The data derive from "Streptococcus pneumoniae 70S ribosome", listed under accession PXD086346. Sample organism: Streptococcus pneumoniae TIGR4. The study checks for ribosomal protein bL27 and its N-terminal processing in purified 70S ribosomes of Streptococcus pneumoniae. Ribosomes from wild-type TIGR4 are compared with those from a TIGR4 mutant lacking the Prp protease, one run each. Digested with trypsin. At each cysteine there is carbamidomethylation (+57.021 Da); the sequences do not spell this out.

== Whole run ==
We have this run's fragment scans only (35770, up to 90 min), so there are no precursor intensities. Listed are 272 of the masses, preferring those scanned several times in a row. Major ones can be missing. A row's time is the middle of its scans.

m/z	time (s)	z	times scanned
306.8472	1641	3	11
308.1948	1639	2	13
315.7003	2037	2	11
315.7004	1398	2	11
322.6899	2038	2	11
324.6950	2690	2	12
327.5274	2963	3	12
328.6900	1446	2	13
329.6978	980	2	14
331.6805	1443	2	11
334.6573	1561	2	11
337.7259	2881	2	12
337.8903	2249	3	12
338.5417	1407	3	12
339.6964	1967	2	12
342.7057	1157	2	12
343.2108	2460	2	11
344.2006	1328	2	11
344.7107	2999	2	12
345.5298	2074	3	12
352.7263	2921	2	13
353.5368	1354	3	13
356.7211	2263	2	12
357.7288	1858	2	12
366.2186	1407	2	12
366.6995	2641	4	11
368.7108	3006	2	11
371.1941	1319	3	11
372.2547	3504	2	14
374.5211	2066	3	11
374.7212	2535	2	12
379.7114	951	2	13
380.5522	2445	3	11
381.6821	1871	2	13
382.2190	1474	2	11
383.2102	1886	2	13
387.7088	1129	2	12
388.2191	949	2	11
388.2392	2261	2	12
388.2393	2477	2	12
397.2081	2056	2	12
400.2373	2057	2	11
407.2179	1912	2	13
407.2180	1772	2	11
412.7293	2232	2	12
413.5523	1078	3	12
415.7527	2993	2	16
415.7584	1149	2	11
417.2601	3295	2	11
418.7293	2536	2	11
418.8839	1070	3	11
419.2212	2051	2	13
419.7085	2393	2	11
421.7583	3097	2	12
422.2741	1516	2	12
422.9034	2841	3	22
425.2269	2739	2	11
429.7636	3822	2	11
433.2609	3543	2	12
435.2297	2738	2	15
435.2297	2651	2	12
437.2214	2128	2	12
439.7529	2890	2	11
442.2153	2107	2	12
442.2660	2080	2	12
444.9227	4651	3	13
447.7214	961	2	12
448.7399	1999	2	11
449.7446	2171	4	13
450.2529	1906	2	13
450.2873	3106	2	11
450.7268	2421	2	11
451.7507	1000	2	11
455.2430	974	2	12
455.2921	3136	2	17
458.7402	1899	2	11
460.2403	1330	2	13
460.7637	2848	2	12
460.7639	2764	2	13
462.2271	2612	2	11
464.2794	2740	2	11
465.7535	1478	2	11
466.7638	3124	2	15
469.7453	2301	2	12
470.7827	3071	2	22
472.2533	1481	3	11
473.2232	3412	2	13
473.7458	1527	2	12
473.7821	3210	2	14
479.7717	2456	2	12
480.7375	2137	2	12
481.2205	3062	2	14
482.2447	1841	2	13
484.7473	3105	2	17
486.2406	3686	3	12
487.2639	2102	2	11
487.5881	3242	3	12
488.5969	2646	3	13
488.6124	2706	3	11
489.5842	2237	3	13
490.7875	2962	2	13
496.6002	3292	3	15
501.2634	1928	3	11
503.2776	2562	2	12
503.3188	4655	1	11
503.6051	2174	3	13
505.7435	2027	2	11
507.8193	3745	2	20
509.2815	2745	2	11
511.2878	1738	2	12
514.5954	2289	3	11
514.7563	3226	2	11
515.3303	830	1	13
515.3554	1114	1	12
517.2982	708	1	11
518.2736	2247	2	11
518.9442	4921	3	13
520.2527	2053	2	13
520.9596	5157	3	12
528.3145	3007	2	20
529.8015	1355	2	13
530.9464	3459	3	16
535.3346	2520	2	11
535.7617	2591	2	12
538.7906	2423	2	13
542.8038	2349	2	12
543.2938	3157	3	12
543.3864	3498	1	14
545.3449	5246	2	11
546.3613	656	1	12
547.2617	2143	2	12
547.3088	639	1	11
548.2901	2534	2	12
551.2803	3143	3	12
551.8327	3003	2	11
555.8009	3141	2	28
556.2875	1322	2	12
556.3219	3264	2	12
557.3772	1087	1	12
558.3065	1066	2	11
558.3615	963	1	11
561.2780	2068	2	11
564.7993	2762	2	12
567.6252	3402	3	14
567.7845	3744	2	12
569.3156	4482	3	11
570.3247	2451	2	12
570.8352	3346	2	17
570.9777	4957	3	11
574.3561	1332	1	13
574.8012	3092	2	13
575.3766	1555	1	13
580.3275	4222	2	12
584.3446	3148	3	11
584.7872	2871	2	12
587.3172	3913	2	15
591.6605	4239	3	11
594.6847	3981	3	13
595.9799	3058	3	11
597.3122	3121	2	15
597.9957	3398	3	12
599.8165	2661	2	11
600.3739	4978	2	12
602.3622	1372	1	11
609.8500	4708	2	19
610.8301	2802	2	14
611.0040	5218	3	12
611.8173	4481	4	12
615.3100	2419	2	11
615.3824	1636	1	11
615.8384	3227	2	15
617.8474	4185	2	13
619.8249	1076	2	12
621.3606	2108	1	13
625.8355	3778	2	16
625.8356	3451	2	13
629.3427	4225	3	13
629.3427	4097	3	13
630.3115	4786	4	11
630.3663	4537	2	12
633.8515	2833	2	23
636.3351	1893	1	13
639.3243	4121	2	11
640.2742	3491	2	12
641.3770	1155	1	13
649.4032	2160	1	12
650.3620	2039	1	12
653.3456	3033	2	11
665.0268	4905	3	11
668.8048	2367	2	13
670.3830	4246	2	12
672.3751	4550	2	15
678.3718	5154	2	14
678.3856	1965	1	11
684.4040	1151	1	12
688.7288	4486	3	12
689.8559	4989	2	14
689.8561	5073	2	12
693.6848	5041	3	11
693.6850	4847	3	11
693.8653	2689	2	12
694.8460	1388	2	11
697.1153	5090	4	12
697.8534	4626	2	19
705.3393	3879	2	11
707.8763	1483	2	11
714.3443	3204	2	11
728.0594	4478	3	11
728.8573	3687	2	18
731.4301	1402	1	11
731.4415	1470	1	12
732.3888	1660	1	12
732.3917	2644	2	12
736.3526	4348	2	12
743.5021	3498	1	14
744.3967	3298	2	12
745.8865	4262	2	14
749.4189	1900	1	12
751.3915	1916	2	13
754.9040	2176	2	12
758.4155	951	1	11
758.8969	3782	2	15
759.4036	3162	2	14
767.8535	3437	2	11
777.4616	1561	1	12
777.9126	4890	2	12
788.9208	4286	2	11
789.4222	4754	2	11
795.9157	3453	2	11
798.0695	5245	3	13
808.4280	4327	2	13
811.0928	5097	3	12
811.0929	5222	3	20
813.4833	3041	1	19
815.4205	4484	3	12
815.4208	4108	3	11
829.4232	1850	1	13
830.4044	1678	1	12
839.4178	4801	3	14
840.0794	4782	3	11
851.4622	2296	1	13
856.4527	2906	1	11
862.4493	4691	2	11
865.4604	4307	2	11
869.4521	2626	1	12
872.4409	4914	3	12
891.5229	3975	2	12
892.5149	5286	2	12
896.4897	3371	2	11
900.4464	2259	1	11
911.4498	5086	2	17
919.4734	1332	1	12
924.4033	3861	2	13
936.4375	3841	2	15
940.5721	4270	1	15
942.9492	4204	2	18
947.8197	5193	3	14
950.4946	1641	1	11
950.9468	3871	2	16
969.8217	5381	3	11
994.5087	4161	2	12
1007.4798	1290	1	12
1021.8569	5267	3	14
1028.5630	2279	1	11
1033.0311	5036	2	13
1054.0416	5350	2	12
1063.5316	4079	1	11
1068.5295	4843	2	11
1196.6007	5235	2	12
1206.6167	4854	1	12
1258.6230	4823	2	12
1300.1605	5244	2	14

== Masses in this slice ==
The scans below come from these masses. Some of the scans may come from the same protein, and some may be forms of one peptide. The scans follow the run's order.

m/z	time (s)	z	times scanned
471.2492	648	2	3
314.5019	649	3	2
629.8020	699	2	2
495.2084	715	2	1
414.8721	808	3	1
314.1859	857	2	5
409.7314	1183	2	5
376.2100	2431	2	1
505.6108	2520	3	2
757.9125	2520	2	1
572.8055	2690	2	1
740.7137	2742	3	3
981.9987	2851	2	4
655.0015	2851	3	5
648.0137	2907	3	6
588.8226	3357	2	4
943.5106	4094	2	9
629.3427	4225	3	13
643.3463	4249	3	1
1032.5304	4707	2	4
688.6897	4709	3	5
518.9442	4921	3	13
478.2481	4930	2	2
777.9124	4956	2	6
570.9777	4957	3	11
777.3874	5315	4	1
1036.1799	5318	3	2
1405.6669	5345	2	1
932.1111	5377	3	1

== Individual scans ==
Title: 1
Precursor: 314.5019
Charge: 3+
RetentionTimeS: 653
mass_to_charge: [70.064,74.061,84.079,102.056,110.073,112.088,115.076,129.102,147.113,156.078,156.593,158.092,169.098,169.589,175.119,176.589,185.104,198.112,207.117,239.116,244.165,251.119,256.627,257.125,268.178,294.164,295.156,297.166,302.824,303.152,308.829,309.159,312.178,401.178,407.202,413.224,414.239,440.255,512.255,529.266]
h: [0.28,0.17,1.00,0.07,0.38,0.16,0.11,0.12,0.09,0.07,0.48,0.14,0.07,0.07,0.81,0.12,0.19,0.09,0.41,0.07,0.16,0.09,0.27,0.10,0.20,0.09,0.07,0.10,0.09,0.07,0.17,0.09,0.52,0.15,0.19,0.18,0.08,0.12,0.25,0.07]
Shortlist:
#1 KREDTHR [0.99]
Source protein: Small ribosomal subunit protein uS7 (rpsG, Q8CWU6)
Fragment annotation: 175.119 [y1] | 312.178 [y2] | 156.593 [y2++] | 207.117 [y3++] | 110.073 [immonium H] | 256.627 [b4-NH3++] | 268.178 [b2-NH3] | 407.202 [y6++] | 413.224 [y3] | 74.061 [immonium T] | 308.829 [parent-NH3+++] | 112.088 [immonium R-NH3] | 401.178 [RED internal] | 158.092 [y1-NH3] | 198.112 [y3-H2O++] | 102.056 [immonium E] | 239.116 [TH internal]

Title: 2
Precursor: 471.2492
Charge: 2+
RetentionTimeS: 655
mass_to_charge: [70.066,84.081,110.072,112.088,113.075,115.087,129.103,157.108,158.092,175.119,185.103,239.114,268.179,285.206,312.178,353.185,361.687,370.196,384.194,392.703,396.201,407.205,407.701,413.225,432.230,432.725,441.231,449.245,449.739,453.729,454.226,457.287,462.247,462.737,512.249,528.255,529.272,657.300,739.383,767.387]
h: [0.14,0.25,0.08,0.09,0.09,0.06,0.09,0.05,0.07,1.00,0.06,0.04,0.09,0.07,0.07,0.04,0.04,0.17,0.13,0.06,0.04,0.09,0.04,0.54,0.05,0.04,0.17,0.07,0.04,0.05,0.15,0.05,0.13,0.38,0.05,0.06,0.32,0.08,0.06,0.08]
Same neutral mass as scan 1, in a different charge state and at about the same time. Shared peaks include scan 1's y1, y2, y3 and y6++.
Shortlist:
#1 KREDTHR [0.99]
Source protein: Small ribosomal subunit protein uS7 (rpsG, Q8CWU6)
Fragment annotation: 175.119 [y1] | 413.225 [y3] | 462.737 [parent-NH3++] | 529.272 [b4] | 84.081 [immonium K-NH3] | 384.194 [b6++] | 462.247 [parent-H2O++] | 407.205 [y6++] | 268.179 [b2-NH3] | 112.088 [immonium R-NH3] | 767.387 [b6] | 110.072 [immonium H] | 657.300 [y5] | 285.206 [b2] | 158.092 [y1-NH3] | 312.178 [y2] | 528.255 [y4] | 739.383 [a6] | 157.108 [y1-H2O] | 512.249 [b4-NH3] | 239.114 [TH internal] | 396.201 [y3-NH3]

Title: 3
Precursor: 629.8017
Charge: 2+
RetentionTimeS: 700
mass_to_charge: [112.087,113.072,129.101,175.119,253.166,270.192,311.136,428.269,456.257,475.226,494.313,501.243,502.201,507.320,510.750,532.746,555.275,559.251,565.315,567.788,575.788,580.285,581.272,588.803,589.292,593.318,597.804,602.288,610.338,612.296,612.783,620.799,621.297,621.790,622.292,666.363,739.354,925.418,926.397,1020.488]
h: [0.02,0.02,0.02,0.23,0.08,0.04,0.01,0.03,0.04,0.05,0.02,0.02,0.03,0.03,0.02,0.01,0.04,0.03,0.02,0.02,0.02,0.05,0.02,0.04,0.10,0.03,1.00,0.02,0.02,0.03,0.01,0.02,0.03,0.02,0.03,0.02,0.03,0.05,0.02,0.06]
Shortlist:
#1 LRGEHTM[Oxidation]QDR [0.90]
Source protein: Small ribosomal subunit protein uS7 (rpsG, Q8CWU6)
Fragment annotation: 597.804 [parent-CH4SO++] | 175.119 [y1] | 253.166 [b2-NH3] | 1020.488 [b9-CH4SO] | 925.418 [y8-CH4SO] | 456.257 [b4] | 270.192 [b2] | 739.354 [y6-CH4SO] | 621.297 [parent-NH3++] | 593.318 [b5] | 620.799 [parent-H2O++] | 501.243 [y4-CH4SO] | 112.087 [immonium R-NH3] | 602.288 [y5-CH4SO]

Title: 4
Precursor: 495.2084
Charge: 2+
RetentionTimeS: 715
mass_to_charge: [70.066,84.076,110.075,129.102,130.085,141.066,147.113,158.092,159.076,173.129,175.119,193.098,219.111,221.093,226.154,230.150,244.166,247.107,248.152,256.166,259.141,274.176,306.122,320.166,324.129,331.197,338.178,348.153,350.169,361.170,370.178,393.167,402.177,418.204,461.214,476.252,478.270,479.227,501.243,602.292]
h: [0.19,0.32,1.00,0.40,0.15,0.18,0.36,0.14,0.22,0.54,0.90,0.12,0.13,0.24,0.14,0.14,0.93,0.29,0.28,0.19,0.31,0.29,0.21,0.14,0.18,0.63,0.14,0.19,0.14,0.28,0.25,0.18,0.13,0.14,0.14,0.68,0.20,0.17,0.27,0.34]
Shortlist:
#1 GEHTM[Oxidation]QDR [0.95]
Source protein: Small ribosomal subunit protein uS7 (rpsG, Q8CWU6)
Fragment annotation: 175.119 [y1] | 602.292 [y5-CH4SO] | 501.243 [y4-CH4SO] | 370.178 [y6-CH4SO++] | 159.076 [a2] | 306.122 [b3-H2O] | 324.129 [b3] | 393.167 [y6-H2O++] | 158.092 [y1-NH3] | 418.204 [y3] | 402.177 [y6++]

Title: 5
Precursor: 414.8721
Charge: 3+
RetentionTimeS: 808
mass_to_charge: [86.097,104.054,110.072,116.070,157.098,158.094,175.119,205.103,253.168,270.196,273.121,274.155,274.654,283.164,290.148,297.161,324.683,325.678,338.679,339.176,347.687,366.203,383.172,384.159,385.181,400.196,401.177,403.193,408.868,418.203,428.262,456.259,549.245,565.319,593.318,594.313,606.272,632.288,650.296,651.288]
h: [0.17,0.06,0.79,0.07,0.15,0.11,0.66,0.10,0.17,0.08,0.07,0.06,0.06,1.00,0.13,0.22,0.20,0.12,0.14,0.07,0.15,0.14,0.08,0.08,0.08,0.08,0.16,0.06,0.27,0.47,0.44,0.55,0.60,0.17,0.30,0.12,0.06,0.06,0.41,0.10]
Against scan 3, the neutral mass is about 15.99 Da lighter. The peaks in common include scan 3's b2, b4, b5 and y1.
Shortlist:
#1 LRGEHTMQDR [0.99]
Source protein: Small ribosomal subunit protein uS7 (rpsG, Q8CWU6)
Fragment annotation: 110.072 [immonium H] | 175.119 [y1] | 549.245 [y4] | 456.259 [b4] | 418.203 [y3] | 428.262 [a4] | 650.296 [y5] | 593.318 [b5] | 408.868 [parent-H2O+++] | 297.161 [b5++] | 253.168 [b2-NH3] | 86.097 [immonium L/I] | 565.319 [a5] | 401.177 [y3-NH3] | 347.687 [b6++] | 338.679 [b6-H2O++] | 290.148 [y2] | 158.094 [y1-NH3] | 270.196 [b2] | 385.181 [y6-H2O++] | 400.196 [y3-H2O] | 339.176 [b6-NH3++] | 273.121 [y2-NH3] | 632.288 [y5-H2O] | 104.054 [immonium M]

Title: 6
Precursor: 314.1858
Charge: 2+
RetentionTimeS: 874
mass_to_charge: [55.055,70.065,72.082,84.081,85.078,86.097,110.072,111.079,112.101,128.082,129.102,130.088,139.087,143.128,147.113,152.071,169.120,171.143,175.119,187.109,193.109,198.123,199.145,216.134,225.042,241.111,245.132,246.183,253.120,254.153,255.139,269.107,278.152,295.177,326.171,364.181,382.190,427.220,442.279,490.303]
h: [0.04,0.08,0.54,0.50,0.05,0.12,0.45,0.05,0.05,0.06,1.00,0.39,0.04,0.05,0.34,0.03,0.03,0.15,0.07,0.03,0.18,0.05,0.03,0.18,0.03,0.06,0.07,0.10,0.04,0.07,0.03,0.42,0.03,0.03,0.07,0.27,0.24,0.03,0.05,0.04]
Shortlist: unidentified

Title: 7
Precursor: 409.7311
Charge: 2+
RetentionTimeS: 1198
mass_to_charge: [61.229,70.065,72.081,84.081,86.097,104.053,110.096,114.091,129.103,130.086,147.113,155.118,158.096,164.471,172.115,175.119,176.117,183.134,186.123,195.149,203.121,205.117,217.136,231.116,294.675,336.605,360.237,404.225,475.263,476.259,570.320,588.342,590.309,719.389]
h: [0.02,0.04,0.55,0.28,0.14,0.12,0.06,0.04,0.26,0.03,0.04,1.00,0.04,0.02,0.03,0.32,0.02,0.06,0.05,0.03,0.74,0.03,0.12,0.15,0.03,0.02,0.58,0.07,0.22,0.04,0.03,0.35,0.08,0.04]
Shortlist:
#1 VMLDGKR [0.99]
Source protein: Small ribosomal subunit protein uS7 (rpsG, Q8CWU6)
Fragment annotation: 203.121 [a2] | 360.237 [y3] | 72.081 [immonium V] | 588.342 [y5] | 175.119 [y1] | 84.081 [immonium K-NH3] | 475.263 [y4] | 231.116 [b2] | 86.097 [immonium L/I] | 104.053 [immonium M] | 186.123 [GK internal] | 719.389 [y6] | 294.675 [y5++]

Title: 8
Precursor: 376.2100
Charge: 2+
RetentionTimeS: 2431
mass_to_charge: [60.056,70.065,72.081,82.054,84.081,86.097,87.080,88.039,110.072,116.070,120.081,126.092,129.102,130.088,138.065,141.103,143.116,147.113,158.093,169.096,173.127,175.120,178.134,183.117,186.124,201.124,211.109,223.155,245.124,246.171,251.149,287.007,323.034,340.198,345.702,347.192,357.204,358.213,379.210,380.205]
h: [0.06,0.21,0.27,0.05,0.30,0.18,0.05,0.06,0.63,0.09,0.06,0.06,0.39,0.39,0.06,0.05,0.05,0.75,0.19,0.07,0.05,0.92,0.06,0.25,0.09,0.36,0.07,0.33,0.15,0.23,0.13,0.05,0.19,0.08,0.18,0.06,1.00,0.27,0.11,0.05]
Shortlist: unassigned

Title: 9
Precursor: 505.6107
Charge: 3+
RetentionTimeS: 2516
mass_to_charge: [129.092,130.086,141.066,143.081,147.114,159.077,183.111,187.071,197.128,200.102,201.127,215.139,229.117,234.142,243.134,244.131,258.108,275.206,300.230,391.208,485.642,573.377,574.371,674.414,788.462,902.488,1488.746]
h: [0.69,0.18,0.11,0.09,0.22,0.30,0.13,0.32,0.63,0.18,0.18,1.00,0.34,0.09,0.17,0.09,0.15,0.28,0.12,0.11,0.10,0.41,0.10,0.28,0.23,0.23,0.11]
Shortlist:
#1 EILDAANNTGAAVKK [0.99]
Source protein: Small ribosomal subunit protein uS7 (rpsG, Q8CWU6)
Fragment annotation: 215.139 [a2] | 573.377 [y6] | 229.117 [LD internal] | 187.071 [DA internal] | 159.077 [TG internal] | 275.206 [y2] | 674.414 [y7] | 902.488 [y9] | 788.462 [y8] | 147.114 [y1] | 200.102 [GAA internal] | 130.086 [y1-NH3] | 243.134 [b2] | 258.108 [DAA internal] | 141.066 [TG-H2O internal] | 143.081 [AA internal]

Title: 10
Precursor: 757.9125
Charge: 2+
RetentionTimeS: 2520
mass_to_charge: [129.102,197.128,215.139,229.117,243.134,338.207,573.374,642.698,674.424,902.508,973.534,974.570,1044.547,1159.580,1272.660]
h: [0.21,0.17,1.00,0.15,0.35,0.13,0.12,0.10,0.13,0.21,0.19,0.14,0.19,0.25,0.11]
Same neutral mass as scan 9, at another charge and at about the same time. Shared peaks include scan 9's b2, y6, y7 and y9.
Shortlist:
#1 EILDAANNTGAAVKK [0.90]
Source protein: Small ribosomal subunit protein uS7 (rpsG, Q8CWU6)
Fragment annotation: 215.139 [a2] | 243.134 [b2] | 902.508 [y9] | 129.102 [y1-H2O] | 229.117 [LD internal] | 338.207 [b3-H2O] | 674.424 [y7] | 573.374 [y6]

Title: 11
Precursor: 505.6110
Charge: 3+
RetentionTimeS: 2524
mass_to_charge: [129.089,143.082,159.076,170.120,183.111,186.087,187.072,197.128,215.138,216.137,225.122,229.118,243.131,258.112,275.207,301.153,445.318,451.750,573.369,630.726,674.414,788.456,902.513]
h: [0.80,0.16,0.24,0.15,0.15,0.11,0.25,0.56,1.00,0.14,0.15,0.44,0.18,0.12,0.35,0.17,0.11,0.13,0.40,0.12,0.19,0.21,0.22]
The same neutral mass as scan 10, at another charge and at about the same time. Recurring here: scan 10's b2, y6, y7 and y9.
Shortlist:
#1 EILDAANNTGAAVKK [0.99]
Source protein: Small ribosomal subunit protein uS7 (rpsG, Q8CWU6)
Fragment annotation: 215.138 [a2] | 229.118 [LD internal] | 573.369 [y6] | 275.207 [y2] | 187.072 [DA internal] | 159.076 [TG internal] | 902.513 [y9] | 788.456 [y8] | 674.414 [y7] | 243.131 [b2] | 143.082 [AA internal] | 225.122 [b2-H2O] | 451.750 [y9++] | 186.087 [AN internal] | 445.318 [y4]

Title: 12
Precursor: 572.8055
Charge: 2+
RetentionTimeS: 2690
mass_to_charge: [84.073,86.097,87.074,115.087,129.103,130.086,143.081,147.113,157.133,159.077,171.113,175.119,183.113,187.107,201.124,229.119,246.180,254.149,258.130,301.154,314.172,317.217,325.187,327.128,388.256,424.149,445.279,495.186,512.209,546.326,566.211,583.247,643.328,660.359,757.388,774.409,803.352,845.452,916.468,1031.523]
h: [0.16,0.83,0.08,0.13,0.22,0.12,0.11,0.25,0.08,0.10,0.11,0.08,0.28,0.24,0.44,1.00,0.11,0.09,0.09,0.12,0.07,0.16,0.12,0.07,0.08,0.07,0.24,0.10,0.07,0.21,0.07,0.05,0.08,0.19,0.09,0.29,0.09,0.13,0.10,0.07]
Shortlist:
#1 LDAANNTGAAVK [0.90]
Source protein: Small ribosomal subunit protein uS7 (rpsG, Q8CWU6)
Fragment annotation: 229.119 [b2] | 86.097 [immonium L/I] | 201.124 [a2] | 774.409 [y8] | 147.113 [y1] | 445.279 [y5] | 129.103 [y1-H2O] | 546.326 [y6] | 660.359 [y7] | 317.217 [y3] | 845.452 [y9] | 115.087 [AA-CO internal] | 130.086 [y1-NH3] | 301.154 [TGAA internal] | 143.081 [AA internal] | 171.113 [AV internal] | 246.180 [y2] | 916.468 [y10] | 159.077 [TG internal] | 757.388 [y8-NH3] | 643.328 [y7-NH3] | 388.256 [y4] | 1031.523 [y11]

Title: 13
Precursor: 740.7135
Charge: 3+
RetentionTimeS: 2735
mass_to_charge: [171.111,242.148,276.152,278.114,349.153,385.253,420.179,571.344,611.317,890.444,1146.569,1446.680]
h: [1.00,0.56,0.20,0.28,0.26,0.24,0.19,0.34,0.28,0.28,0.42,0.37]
Shortlist:
#1 AVAAYNALTAQQQTQQEKEK [0.90]
Source protein: Cell wall surface anchor family protein (SP_0463, A0A0H2UNM7)
Fragment annotation: 171.111 [b2] | 242.148 [b3] | 1146.569 [y9] | 890.444 [y7] | 278.114 [YN internal] | 276.152 [y2]

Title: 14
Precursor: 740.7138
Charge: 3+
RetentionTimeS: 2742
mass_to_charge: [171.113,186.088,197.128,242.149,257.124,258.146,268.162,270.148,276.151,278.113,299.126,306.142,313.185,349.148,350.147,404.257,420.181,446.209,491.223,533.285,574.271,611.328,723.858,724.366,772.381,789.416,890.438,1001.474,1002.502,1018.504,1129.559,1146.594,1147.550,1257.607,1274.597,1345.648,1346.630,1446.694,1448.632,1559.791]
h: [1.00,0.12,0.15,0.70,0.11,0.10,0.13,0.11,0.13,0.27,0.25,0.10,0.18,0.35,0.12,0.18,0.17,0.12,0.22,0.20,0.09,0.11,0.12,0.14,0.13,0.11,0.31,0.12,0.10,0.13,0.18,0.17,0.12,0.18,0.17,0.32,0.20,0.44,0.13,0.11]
The same precursor as scan 13 and at about the same time. The peaks in common include that scan's b2, b3, y2, y7 and y9.
Shortlist:
#1 AVAAYNALTAQQQTQQEKEK [0.99]
Source protein: Cell wall surface anchor family protein (SP_0463, A0A0H2UNM7)
Fragment annotation: 171.113 [b2] | 242.149 [b3] | 1446.694 [y12] | 349.148 [AYN internal] | 1345.648 [y11] | 890.438 [y7] | 278.113 [YN internal] | 533.285 [y4] | 313.185 [b4] | 1257.607 [y10-NH3] | 404.257 [y3] | 1129.559 [y9-NH3] | 1146.594 [y9] | 724.366 [y12++ isotope] | 276.151 [y2] | 772.381 [y6-NH3] | 1018.504 [y8] | 723.858 [y12++] | 1001.474 [y8-NH3] | 186.088 [NA internal] | 257.124 [QQ internal] | 1559.791 [b15] | 789.416 [y6] | 258.146 [y2-H2O] | 306.142 [AAY internal]

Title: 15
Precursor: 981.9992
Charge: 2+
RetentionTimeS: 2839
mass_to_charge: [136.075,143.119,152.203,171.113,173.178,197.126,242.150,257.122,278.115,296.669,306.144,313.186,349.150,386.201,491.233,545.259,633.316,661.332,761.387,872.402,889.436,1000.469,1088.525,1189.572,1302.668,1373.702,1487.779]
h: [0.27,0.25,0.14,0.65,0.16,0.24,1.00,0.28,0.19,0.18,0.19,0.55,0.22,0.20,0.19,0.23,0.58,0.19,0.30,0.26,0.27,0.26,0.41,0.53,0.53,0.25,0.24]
Against scan 13, this peptide measures about 257.13 Da lighter. Shared peaks include scan 13's b2 and b3. Shifted by that mass: scan 13's y7 to 633.316 (y5 here), y9 to 889.436 (y7 here).
Shortlist:
#1 AVAAYNALTAQQQTQQEK [0.99]
Source protein: Cell wall surface anchor family protein (SP_0463, A0A0H2UNM7)
Fragment annotation: 242.150 [b3] | 171.113 [b2] | 633.316 [y5] | 313.186 [b4] | 1189.572 [y10] | 1302.668 [y11] | 1088.525 [y9] | 761.387 [y6] | 257.122 [QQ internal] | 889.436 [y7] | 136.075 [immonium Y] | 872.402 [y7-NH3] | 1000.469 [y8-NH3] | 143.119 [a2] | 1373.702 [y12] | 349.150 [AYN internal] | 386.201 [y3-H2O] | 278.115 [YN internal] | 661.332 [b7] | 306.144 [AAY internal]

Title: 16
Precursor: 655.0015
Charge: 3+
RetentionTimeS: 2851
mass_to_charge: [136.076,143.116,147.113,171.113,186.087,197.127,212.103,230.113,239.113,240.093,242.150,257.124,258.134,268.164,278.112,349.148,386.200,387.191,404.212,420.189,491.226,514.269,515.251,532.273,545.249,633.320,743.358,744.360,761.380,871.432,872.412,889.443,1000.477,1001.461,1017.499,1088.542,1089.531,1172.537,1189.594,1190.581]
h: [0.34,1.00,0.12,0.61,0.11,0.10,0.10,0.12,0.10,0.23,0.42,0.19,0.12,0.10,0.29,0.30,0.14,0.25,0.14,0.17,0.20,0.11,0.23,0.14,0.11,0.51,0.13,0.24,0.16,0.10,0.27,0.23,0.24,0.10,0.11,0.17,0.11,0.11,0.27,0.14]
The same neutral mass as scan 15, at another charge and at about the same time. Shared peaks include that scan's b2, b3, y5, y6, y7, y9 and y10.
Shortlist:
#1 AVAAYNALTAQQQTQQEK [0.99]
Source protein: Cell wall surface anchor family protein (SP_0463, A0A0H2UNM7)
Fragment annotation: 143.116 [a2] | 171.113 [b2] | 633.320 [y5] | 242.150 [b3] | 136.076 [immonium Y] | 349.148 [AYN internal] | 278.112 [YN internal] | 872.412 [y7-NH3] | 1189.594 [y10] | 387.191 [y3-NH3] | 1000.477 [y8-NH3] | 744.360 [y6-NH3] | 515.251 [y4-NH3] | 889.443 [y7] | 257.124 [QQ internal] | 1088.542 [y9] | 420.189 [AAYN internal] | 761.380 [y6] | 386.200 [y3-H2O] | 404.212 [y3] | 532.273 [y4] | 743.358 [y6-H2O] | 147.113 [y1] | 230.113 [QT internal] | 186.087 [NA internal] | 1017.499 [y8] | 1172.537 [y10-NH3] | 514.269 [y4-H2O] | 871.432 [y7-H2O] | 212.103 [QT-H2O internal]

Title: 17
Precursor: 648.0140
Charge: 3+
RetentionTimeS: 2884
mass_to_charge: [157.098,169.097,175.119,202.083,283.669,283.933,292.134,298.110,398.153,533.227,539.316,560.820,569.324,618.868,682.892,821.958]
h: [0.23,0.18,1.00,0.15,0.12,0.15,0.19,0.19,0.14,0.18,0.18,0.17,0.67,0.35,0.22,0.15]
Shortlist:
#1 VGGSNYQVPVEVRPERR [0.90]
Source protein: Small ribosomal subunit protein uS7 (rpsG, Q8CWU6)
Fragment annotation: 175.119 [y1] | 569.324 [y9++] | 618.868 [y10++] | 157.098 [b2] | 682.892 [y11++] | 560.820 [y9-NH3++] | 202.083 [SN internal]

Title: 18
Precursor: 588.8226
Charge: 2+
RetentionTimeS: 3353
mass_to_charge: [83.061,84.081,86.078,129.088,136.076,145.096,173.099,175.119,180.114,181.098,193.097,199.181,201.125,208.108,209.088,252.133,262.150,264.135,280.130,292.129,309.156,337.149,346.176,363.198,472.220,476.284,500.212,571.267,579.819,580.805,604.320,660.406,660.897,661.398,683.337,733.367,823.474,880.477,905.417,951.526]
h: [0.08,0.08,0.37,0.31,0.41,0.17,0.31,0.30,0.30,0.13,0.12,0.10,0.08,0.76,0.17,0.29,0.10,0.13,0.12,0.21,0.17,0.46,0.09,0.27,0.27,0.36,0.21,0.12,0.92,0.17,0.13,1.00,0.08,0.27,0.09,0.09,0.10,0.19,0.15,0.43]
Shortlist:
#1 QPAGYALLTSR [0.99]
Source protein: Cell wall surface anchor family protein (SP_0463, A0A0H2UNM7)
Fragment annotation: 660.406 [y6] | 579.819 [parent-H2O++] | 208.108 [b2-H2O] | 337.149 [b4-NH3] | 951.526 [y9] | 136.076 [immonium Y] | 476.284 [y4] | 175.119 [y1] | 363.198 [y3] | 500.212 [b5-NH3] | 292.129 [AGY internal] | 880.477 [y8] | 209.088 [b2-NH3] | 280.130 [b3-NH3] | 823.474 [y7] | 262.150 [y2] | 346.176 [y3-NH3]

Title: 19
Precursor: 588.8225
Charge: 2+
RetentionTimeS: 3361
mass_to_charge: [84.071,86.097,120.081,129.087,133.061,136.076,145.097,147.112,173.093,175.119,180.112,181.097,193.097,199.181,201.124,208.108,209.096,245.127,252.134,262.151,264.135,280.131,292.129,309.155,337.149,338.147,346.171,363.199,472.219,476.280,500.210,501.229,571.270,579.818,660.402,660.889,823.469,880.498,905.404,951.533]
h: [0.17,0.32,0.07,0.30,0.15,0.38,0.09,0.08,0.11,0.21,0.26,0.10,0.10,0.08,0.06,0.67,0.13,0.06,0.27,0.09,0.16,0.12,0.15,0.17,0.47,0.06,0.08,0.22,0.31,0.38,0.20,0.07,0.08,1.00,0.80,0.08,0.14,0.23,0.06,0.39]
The same precursor as scan 18 and at about the same time. The peaks in common include that scan's y1, y2, y3, y4, y6, y7, y8 and y9.
Shortlist:
#1 QPAGYALLTSR [0.99]
Source protein: Cell wall surface anchor family protein (SP_0463, A0A0H2UNM7)
Fragment annotation: 579.818 [parent-H2O++] | 660.402 [y6] | 208.108 [b2-H2O] | 337.149 [b4-NH3] | 951.533 [y9] | 136.076 [immonium Y] | 476.280 [y4] | 86.097 [immonium L/I] | 880.498 [y8] | 363.199 [y3] | 175.119 [y1] | 500.210 [b5-NH3] | 292.129 [AGY internal] | 823.469 [y7] | 209.096 [b2-NH3] | 280.131 [b3-NH3] | 262.151 [y2] | 346.171 [y3-NH3] | 245.127 [y2-NH3]

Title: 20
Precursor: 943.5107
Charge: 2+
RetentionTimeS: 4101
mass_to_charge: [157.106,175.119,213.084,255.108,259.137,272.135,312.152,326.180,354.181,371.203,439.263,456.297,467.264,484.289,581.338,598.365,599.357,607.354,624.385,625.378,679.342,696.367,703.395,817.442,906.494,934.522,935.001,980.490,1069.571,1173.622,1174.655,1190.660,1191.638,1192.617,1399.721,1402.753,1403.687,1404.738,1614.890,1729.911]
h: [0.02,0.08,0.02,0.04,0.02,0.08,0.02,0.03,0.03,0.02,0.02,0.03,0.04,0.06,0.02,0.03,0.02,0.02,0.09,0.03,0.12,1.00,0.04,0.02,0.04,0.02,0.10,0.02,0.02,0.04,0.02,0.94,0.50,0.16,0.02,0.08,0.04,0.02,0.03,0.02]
Shortlist:
#1 RDVLPDPLYNSQLVTR [0.99]
Source protein: Small ribosomal subunit protein uS7 (rpsG, Q8CWU6)
Fragment annotation: 696.367 [b6] | 1190.660 [y10] | 679.342 [b6-NH3] | 935.001 [parent-NH3++] | 175.119 [y1] | 1402.753 [y12] | 272.135 [b2] | 484.289 [b4] | 1173.622 [y10-NH3] | 906.494 [b8] | 255.108 [b2-NH3] | 467.264 [b4-NH3] | 354.181 [b3-NH3] | 1614.890 [y14] | 598.365 [y5-H2O] | 259.137 [y2-NH3] | 371.203 [b3] | 1069.571 [b9] | 1729.911 [y15] | 934.522 [parent-H2O++] | 817.442 [y7] | 581.338 [b5] | 599.357 [y5-NH3]

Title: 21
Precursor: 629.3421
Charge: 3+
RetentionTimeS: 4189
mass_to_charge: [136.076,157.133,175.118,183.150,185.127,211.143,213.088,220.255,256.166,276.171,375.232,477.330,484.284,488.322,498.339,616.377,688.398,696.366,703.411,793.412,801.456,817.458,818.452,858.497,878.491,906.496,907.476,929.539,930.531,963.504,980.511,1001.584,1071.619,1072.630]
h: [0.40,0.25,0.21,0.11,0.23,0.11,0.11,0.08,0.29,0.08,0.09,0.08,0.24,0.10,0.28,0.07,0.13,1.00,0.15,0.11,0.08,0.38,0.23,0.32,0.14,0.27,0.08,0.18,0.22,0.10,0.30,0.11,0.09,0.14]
Same neutral mass as scan 20, in a different charge state. Shared peaks include that scan's b4, b6, b8, y1 and y7.
Shortlist:
#1 RDVLPDPLYNSQLVTR [0.99]
Source protein: Small ribosomal subunit protein uS7 (rpsG, Q8CWU6)
Fragment annotation: 696.366 [b6] | 136.076 [immonium Y] | 817.458 [y7] | 980.511 [y8] | 906.496 [b8] | 484.284 [b4] | 175.118 [y1] | 703.411 [y6] | 211.143 [LP internal] | 183.150 [LP-CO internal] | 793.412 [b7] | 213.088 [PD internal] | 488.322 [y4] | 963.504 [y8-NH3] | 375.232 [y3] | 276.171 [y2] | 616.377 [y5]
Probably mixed in: ALAAAGLEVTAIR/2 at m/z 628.37, with 185.127 [b2] | 256.166 [b3] | 688.398 [y6] | 858.497 [y8] | 929.539 [y9]

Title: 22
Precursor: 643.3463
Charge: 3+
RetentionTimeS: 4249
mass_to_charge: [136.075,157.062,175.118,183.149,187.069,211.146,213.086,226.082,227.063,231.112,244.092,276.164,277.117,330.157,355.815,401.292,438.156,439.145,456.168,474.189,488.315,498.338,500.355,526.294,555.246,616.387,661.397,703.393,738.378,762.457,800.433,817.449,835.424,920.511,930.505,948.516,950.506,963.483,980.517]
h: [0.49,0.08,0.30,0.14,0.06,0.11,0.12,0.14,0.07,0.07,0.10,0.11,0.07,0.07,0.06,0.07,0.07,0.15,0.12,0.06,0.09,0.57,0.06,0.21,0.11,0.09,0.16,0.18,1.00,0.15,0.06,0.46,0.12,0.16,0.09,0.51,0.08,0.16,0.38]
Compared with scan 20, the neutral mass is about 42.01 Da heavier. The peaks in common include scan 20's y1 and y7. Shifted by that mass: scan 20's b4 to 526.294, b6 to 738.378, b8 to 948.516.
Shortlist:
#1 [Acetyl]-RDVLPDPLYNSQLVTR [0.75]
Source protein: Small ribosomal subunit protein uS7 (rpsG, Q8CWU6), if the peptide is right
Fragment annotation: 738.378 [b6] | 948.516 [b8] | 136.075 [immonium Y] | 817.449 [y7] | 980.517 [y8] | 175.118 [y1] | 526.294 [b4] | 920.511 [a8] | 963.483 [y8-NH3] | 835.424 [b7] | 213.086 [PD internal] | 276.164 [y2] | 488.315 [y4] | 616.387 [y5] | 930.505 [b8-H2O] | 800.433 [y7-NH3]

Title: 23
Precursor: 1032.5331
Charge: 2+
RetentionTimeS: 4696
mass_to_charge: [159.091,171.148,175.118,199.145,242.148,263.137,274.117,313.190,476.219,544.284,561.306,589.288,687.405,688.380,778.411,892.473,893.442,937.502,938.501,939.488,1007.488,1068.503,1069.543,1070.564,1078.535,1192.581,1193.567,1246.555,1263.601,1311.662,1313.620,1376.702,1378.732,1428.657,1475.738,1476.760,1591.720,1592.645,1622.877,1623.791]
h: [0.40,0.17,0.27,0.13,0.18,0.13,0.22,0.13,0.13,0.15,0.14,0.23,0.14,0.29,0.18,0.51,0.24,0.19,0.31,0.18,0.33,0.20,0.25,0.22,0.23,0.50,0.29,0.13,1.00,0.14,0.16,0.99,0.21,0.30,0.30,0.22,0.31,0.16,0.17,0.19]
Shortlist:
#1 LAGAEFVIANADNAGQYLAR [0.99]
Source protein: Cell wall surface anchor family protein (SP_0463, A0A0H2UNM7)
Fragment annotation: 1263.601 [y12] | 1376.702 [y13] | 892.473 [y8] | 1192.581 [y11] | 1007.488 [y9] | 1475.738 [y14] | 688.380 [b7] | 175.118 [y1] | 1078.535 [y10] | 589.288 [b6] | 778.411 [y7] | 242.148 [b3] | 313.190 [b4]

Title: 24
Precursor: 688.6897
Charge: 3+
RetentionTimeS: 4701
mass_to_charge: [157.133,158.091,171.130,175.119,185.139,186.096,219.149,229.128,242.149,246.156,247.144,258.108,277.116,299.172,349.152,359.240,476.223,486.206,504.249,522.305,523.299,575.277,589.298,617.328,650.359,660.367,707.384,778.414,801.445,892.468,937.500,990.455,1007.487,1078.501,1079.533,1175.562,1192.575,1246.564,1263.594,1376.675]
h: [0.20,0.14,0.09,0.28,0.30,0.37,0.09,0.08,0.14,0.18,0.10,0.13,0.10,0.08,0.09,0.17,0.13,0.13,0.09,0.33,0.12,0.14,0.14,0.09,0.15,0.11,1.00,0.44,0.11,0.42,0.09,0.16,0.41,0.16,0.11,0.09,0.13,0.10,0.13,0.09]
The same neutral mass as scan 23, at another charge and at about the same time. Recurring here: that scan's b6, y1, y7, y8, y9, y11, y12 and y13.
Shortlist:
#1 LAGAEFVIANADNAGQYLAR [0.99]
Source protein: Cell wall surface anchor family protein (SP_0463, A0A0H2UNM7)
Fragment annotation: 707.384 [y6] | 778.414 [y7] | 892.468 [y8] | 1007.487 [y9] | 522.305 [y4] | 175.119 [y1] | 157.133 [a2] | 246.156 [y2] | 359.240 [y3] | 990.455 [y9-NH3] | 650.359 [y5] | 242.149 [b3] | 158.091 [y1-NH3] | 589.298 [b6] | 1192.575 [y11] | 1263.594 [y12] | 258.108 [GAE internal] | 801.445 [b8] | 1246.564 [y12-NH3] | 277.116 [EF internal] | 247.144 [FV internal] | 1376.675 [y13] | 349.152 [GQY internal] | 219.149 [FV-CO internal] | 1175.562 [y11-NH3] | 504.249 [y9++] | 299.172 [IAN internal] | 229.128 [y2-NH3]

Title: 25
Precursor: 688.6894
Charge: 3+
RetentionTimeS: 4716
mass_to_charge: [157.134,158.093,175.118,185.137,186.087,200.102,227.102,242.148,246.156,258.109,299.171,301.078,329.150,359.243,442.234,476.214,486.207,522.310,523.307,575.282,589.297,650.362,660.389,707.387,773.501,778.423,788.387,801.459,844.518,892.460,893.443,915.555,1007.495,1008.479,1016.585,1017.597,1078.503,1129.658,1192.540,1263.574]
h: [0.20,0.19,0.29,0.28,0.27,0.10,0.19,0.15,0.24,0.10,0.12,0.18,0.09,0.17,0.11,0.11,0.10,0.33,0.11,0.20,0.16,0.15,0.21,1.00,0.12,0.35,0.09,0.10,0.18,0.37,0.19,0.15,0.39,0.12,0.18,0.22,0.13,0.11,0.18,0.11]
The same precursor as scan 24 and at about the same time. Recurring here: that scan's y2, y3, y4, y5, y6, y7, y8 and y9.
Shortlist:
#1 LAGAEFVIANADNAGQYLAR [0.99]
Source protein: Cell wall surface anchor family protein (SP_0463, A0A0H2UNM7)
Fragment annotation: 707.387 [y6] | 1007.495 [y9] | 892.460 [y8] | 778.423 [y7] | 522.310 [y4] | 175.118 [y1] | 186.087 [AN internal] | 246.156 [y2] | 157.134 [a2] | 158.093 [y1-NH3] | 359.243 [y3] | 589.297 [b6] | 650.362 [y5] | 242.148 [b3] | 299.171 [IAN internal] | 442.234 [b5] | 801.459 [b8] | 258.109 [GAE internal] | 200.102 [AGA internal]

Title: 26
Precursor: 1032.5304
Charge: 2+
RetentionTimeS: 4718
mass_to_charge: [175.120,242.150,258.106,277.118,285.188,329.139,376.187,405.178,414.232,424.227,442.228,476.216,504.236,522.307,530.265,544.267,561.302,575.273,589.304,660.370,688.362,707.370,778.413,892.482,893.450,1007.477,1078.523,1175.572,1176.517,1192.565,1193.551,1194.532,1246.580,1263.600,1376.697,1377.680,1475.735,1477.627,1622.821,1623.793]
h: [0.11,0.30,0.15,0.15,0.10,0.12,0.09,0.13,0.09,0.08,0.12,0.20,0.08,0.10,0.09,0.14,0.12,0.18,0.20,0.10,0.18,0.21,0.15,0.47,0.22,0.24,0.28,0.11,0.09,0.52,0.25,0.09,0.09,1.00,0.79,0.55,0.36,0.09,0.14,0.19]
The same neutral mass as scan 25, at another charge and at about the same time. Shared peaks include scan 25's b3, b5, b6, y1, y4, y7 and y9.
Shortlist:
#1 LAGAEFVIANADNAGQYLAR [0.98]
Source protein: Cell wall surface anchor family protein (SP_0463, A0A0H2UNM7)
Fragment annotation: 1263.600 [y12] | 1376.697 [y13] | 1192.565 [y11] | 1475.735 [y14] | 242.150 [b3] | 1078.523 [y10] | 1007.477 [y9] | 707.370 [y6] | 589.304 [b6] | 688.362 [b7] | 778.413 [y7] | 258.106 [GAE internal] | 277.118 [EF internal] | 1622.821 [y15] | 405.178 [GAEF internal] | 561.302 [a6] | 442.228 [b5] | 175.120 [y1] | 660.370 [a7] | 522.307 [y4] | 1246.580 [y12-NH3] | 414.232 [a5] | 376.187 [EFV internal] | 424.227 [b5-H2O]

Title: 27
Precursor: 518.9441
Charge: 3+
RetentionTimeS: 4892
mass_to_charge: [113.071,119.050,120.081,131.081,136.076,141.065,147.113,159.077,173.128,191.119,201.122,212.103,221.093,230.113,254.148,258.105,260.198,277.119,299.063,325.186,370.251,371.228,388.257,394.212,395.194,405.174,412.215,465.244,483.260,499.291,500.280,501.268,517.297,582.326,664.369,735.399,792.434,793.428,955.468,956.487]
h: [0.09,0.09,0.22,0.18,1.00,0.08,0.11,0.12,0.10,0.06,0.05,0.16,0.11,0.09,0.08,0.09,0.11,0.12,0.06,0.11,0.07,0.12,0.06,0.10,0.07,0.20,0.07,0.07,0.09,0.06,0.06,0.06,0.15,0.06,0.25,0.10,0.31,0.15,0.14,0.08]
Shortlist:
#1 GTAASIVYGAFEQIK [0.99]
Source protein: Small ribosomal subunit protein uS7 (rpsG, Q8CWU6)
Fragment annotation: 136.076 [immonium Y] | 792.434 [y7] | 664.369 [y5] | 120.081 [immonium F] | 131.081 [a2] | 212.103 [b3-H2O] | 517.297 [y4] | 371.228 [y3-NH3] | 277.119 [FE internal] | 159.077 [b2] | 260.198 [y2] | 147.113 [y1] | 221.093 [YG internal] | 735.399 [y6] | 173.128 [SI-CO internal] | 483.260 [b6-H2O] | 230.113 [b3] | 141.065 [b2-H2O] | 582.326 [b7-H2O] | 499.291 [y4-H2O] | 388.257 [y3] | 501.268 [b6] | 201.122 [SI internal]

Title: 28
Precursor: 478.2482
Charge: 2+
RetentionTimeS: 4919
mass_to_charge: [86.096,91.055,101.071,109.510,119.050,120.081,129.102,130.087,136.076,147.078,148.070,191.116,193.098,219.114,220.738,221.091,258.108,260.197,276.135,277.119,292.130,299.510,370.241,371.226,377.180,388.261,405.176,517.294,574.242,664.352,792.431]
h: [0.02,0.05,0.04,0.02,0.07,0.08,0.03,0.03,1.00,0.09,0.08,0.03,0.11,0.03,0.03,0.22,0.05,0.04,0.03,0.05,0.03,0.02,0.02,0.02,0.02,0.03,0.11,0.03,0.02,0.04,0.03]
Compared with scan 27, the neutral mass is about 599.33 Da lighter. Shared peaks include that scan's y2, y3, y4 and y7.
Shortlist:
#1 YGAFEQIK [0.99]
Source protein: Small ribosomal subunit protein uS7 (rpsG, Q8CWU6)
Fragment annotation: 136.076 [immonium Y] | 221.091 [b2] | 405.176 [FEQ internal] | 193.098 [a2] | 120.081 [immonium F] | 258.108 [EQ internal] | 277.119 [FE internal] | 260.197 [y2] | 101.071 [immonium Q] | 130.087 [y1-NH3] | 388.261 [y3] | 276.135 [GAF internal] | 792.431 [y7] | 219.114 [AF internal] | 517.294 [y4] | 292.130 [b3] | 129.102 [y1-H2O] | 191.116 [AF-CO internal] | 86.096 [immonium L/I] | 371.226 [y3-NH3]

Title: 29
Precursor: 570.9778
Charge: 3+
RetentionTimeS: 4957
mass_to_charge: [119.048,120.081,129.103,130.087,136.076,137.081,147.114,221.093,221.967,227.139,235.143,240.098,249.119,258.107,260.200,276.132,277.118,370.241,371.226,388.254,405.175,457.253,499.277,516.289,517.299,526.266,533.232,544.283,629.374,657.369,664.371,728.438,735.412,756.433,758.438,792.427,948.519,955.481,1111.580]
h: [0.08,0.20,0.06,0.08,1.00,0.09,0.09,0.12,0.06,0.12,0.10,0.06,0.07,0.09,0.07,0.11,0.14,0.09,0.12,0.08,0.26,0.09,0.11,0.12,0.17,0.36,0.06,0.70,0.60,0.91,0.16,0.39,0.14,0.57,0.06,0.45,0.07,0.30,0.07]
Compared with scan 27, the neutral mass is about 156.10 Da heavier. Recurring here: that scan's y1, y2, y3, y4, y5, y6 and y7. Moved by the same mass: scan 27's b6 to 657.369 (b7 here).
Shortlist:
#1 RGTAASIVYGAFEQIK [0.99]
Source protein: Small ribosomal subunit protein uS7 (rpsG, Q8CWU6)
Fragment annotation: 136.076 [immonium Y] | 657.369 [b7] | 544.283 [b6] | 629.374 [a7] | 756.433 [b8] | 792.427 [y7] | 728.438 [a8] | 526.266 [b6-H2O] | 955.481 [y8] | 405.175 [FEQ internal] | 120.081 [immonium F] | 517.299 [y4] | 664.371 [y5] | 277.118 [FE internal] | 735.412 [y6] | 516.289 [a6] | 221.093 [YG internal] | 371.226 [y3-NH3] | 276.132 [GAF internal] | 258.107 [EQ internal] | 137.081 [immonium Y isotope] | 457.253 [b5] | 147.114 [y1] | 130.087 [y1-NH3] | 388.254 [y3] | 260.200 [y2] | 240.098 [EQ-H2O internal] | 129.103 [y1-H2O]

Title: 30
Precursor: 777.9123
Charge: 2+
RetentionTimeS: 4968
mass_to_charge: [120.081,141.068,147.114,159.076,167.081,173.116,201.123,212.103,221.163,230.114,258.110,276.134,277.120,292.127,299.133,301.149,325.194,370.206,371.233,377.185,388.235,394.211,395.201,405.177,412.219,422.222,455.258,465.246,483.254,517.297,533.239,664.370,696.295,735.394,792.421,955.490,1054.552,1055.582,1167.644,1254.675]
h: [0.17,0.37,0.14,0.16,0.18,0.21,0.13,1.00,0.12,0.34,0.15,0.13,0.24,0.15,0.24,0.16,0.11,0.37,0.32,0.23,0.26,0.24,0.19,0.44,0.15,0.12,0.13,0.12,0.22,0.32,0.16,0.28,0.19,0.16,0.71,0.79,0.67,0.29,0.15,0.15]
Same neutral mass as scan 27, in a different charge state. Recurring here: that scan's b2, b3, y1, y4, y5, y6 and y7.
Shortlist:
#1 GTAASIVYGAFEQIK [0.99]
Source protein: Small ribosomal subunit protein uS7 (rpsG, Q8CWU6)
Fragment annotation: 212.103 [b3-H2O] | 955.490 [y8] | 792.421 [y7] | 1054.552 [y9] | 405.177 [FEQ internal] | 141.068 [b2-H2O] | 230.114 [b3] | 371.233 [y3-NH3] | 517.297 [y4] | 664.370 [y5] | 277.120 [FE internal] | 483.254 [b6-H2O] | 120.081 [immonium F] | 301.149 [b4] | 735.394 [y6] | 159.076 [b2] | 1167.644 [y10] | 258.110 [EQ internal] | 1254.675 [y11] | 292.127 [YGA internal] | 147.114 [y1] | 276.134 [GAF internal] | 201.123 [SI internal]

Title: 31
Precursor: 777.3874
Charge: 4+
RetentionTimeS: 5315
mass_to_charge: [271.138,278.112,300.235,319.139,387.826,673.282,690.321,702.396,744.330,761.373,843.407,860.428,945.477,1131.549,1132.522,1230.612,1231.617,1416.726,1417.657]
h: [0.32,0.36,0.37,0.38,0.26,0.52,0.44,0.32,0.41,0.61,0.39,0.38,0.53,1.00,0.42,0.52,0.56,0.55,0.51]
Shortlist:
#1 AQAAYNAAVIAANNAFEWVADKDNENVVK [0.60]
Source protein: Cell wall surface anchor family protein (SP_0463, A0A0H2UNM7), if the peptide is right
Fragment annotation: 1131.549 [y10] | 1231.617 [y11 isotope] | 1416.726 [y12] | 673.282 [b7-NH3] | 1230.612 [y11] | 690.321 [b7] | 744.330 [b8-NH3] | 843.407 [b9-NH3] | 860.428 [b9] | 278.112 [YN internal] | 271.138 [b3]

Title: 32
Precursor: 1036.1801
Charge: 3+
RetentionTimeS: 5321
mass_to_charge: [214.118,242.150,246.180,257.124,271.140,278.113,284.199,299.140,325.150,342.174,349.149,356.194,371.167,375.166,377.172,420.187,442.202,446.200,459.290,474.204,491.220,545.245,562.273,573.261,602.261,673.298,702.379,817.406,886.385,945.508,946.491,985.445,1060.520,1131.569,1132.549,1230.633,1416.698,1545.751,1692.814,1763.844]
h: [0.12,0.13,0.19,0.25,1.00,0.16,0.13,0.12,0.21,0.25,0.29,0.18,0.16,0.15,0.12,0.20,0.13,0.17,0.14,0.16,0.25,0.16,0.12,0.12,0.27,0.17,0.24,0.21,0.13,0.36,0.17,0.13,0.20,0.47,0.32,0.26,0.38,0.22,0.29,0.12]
Shortlist:
#1 AQAAYNAAVIAANNAFEWVADKDNENVVK [0.99]
Source protein: Cell wall surface anchor family protein (SP_0463, A0A0H2UNM7)
Fragment annotation: 271.140 [b3] | 1131.569 [y10] | 1416.698 [y12] | 945.508 [y8] | 349.149 [AYN internal] | 1692.814 [y14] | 602.261 [b6-NH3] | 1230.633 [y11] | 257.124 [NAA internal] | 342.174 [b4] | 702.379 [y6] | 1545.751 [y13] | 817.406 [y7] | 325.150 [b4-NH3] | 420.187 [AAYN internal] | 1060.520 [y9] | 246.180 [y2] | 356.194 [NAAV internal] | 673.298 [b7-NH3] | 371.167 [AANN internal] | 278.113 [YN internal] | 459.290 [y4] | 242.150 [AAV internal] | 1763.844 [y15] | 214.118 [NV internal]

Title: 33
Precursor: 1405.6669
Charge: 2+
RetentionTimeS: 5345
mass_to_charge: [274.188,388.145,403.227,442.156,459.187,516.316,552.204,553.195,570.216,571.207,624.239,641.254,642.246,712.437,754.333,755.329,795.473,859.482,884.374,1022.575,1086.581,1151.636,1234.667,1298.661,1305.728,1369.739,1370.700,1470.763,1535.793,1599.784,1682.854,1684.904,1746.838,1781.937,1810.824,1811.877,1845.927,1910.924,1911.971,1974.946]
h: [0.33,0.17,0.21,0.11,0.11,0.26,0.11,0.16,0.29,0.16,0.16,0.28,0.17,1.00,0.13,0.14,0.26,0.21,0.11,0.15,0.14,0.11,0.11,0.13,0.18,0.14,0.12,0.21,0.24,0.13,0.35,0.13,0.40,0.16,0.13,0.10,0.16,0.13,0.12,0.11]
Shortlist:
#1 EATGNDALEVFETAM[Oxidation]ENIM[Oxidation]PVLEVR [0.90]
Source protein: Small ribosomal subunit protein uS7 (rpsG, Q8CWU6)
Fragment annotation: 712.437 [y6] | 274.188 [y2] | 570.216 [b6-H2O] | 641.254 [b7-H2O] | 516.316 [y4] | 795.473 [y7-CH4SO] | 859.482 [y7] | 1470.763 [y13-CH4SO] | 403.227 [y3] | 642.246 [b7-NH3] | 388.145 [TGND internal] | 571.207 [b6-NH3] | 1086.581 [y9] | 755.329 [b8-NH3] | 754.333 [b8-H2O] | 1151.636 [y10-CH4SO] | 884.374 [b9-NH3]

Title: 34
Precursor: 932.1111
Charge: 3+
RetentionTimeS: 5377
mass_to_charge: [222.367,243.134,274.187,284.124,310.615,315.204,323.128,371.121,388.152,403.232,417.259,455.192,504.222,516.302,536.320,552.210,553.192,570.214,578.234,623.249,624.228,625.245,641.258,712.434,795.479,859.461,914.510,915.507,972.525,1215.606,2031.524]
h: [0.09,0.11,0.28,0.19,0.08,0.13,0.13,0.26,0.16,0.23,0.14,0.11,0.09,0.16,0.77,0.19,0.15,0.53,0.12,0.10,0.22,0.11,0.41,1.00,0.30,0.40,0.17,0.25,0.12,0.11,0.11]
Relative to scan 33, this peptide measures about 16.01 Da lighter. Recurring here: that scan's y2, y3 and y6.
Shortlist:
#1 EATGNDALEVFETAMENIM[Oxidation]PVLEVR [0.60]
Source protein: Small ribosomal subunit protein uS7 (rpsG, Q8CWU6), if the peptide is right
Fragment annotation: 712.434 [y6] | 570.214 [b6-H2O] | 641.258 [b7-H2O] | 859.461 [y7] | 274.187 [y2] | 403.232 [y3] | 284.124 [b3-H2O] | 243.134 [LE internal] | 455.192 [b5-H2O]

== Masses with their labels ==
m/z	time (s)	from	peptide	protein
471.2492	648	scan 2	KREDTHR	rpsG
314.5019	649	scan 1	KREDTHR	rpsG
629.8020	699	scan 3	LRGEHTM[Oxidation]QDR	rpsG
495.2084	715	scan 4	GEHTM[Oxidation]QDR	rpsG
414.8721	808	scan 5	LRGEHTMQDR	rpsG
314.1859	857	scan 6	not assigned	-
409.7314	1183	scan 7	VMLDGKR	rpsG
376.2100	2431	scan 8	not assigned	-
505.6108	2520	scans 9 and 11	EILDAANNTGAAVKK	rpsG
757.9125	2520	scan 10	EILDAANNTGAAVKK	rpsG
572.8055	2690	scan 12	LDAANNTGAAVK	rpsG
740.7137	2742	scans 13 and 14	AVAAYNALTAQQQTQQEKEK	Cell wall surface anchor family protein (A0A0H2UNM7)
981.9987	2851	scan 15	AVAAYNALTAQQQTQQEK	Cell wall surface anchor family protein (A0A0H2UNM7)
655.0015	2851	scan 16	AVAAYNALTAQQQTQQEK	Cell wall surface anchor family protein (A0A0H2UNM7)
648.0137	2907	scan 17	VGGSNYQVPVEVRPERR	rpsG
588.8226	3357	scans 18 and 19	QPAGYALLTSR	Cell wall surface anchor family protein (A0A0H2UNM7)
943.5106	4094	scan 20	RDVLPDPLYNSQLVTR	rpsG
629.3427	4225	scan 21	RDVLPDPLYNSQLVTR	rpsG
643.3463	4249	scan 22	[Acetyl]-RDVLPDPLYNSQLVTR (uncertain)	rpsG, if the peptide is right
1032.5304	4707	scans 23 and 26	LAGAEFVIANADNAGQYLAR	Cell wall surface anchor family protein (A0A0H2UNM7)
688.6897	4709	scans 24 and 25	LAGAEFVIANADNAGQYLAR	Cell wall surface anchor family protein (A0A0H2UNM7)
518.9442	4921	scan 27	GTAASIVYGAFEQIK	rpsG
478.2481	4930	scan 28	YGAFEQIK	rpsG
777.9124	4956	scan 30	GTAASIVYGAFEQIK	rpsG
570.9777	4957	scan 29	RGTAASIVYGAFEQIK	rpsG
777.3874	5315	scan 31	AQAAYNAAVIAANNAFEWVADKDNENVVK (uncertain)	Cell wall surface anchor family protein (A0A0H2UNM7), if the peptide is right
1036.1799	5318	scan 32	AQAAYNAAVIAANNAFEWVADKDNENVVK	Cell wall surface anchor family protein (A0A0H2UNM7)
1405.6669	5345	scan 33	EATGNDALEVFETAM[Oxidation]ENIM[Oxidation]PVLEVR	rpsG
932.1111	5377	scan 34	EATGNDALEVFETAMENIM[Oxidation]PVLEVR (uncertain)	rpsG, if the peptide is right

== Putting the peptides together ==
- Scans 1, 2, 3, 4, 5, 7, 9, 10, 11, 12, 17, 20, 21, 27, 28, 29, 30 and 33: 12 peptides of Small ribosomal subunit protein uS7 (rpsG, Q8CWU6). These scans cover residues 10-25, 30-76, 80-96, 110-119 and 123-143 of its 156 residues. Scans 22 and 34 may belong here too.
- Scans 13, 14, 15, 16, 18, 19, 23, 24, 25, 26 and 32: 5 peptides of Cell wall surface anchor family protein (SP_0463, A0A0H2UNM7). These scans cover residues 461-480, 503-522, 526-554 and 580-590 of its 665 residues. Scan 31 may belong here too.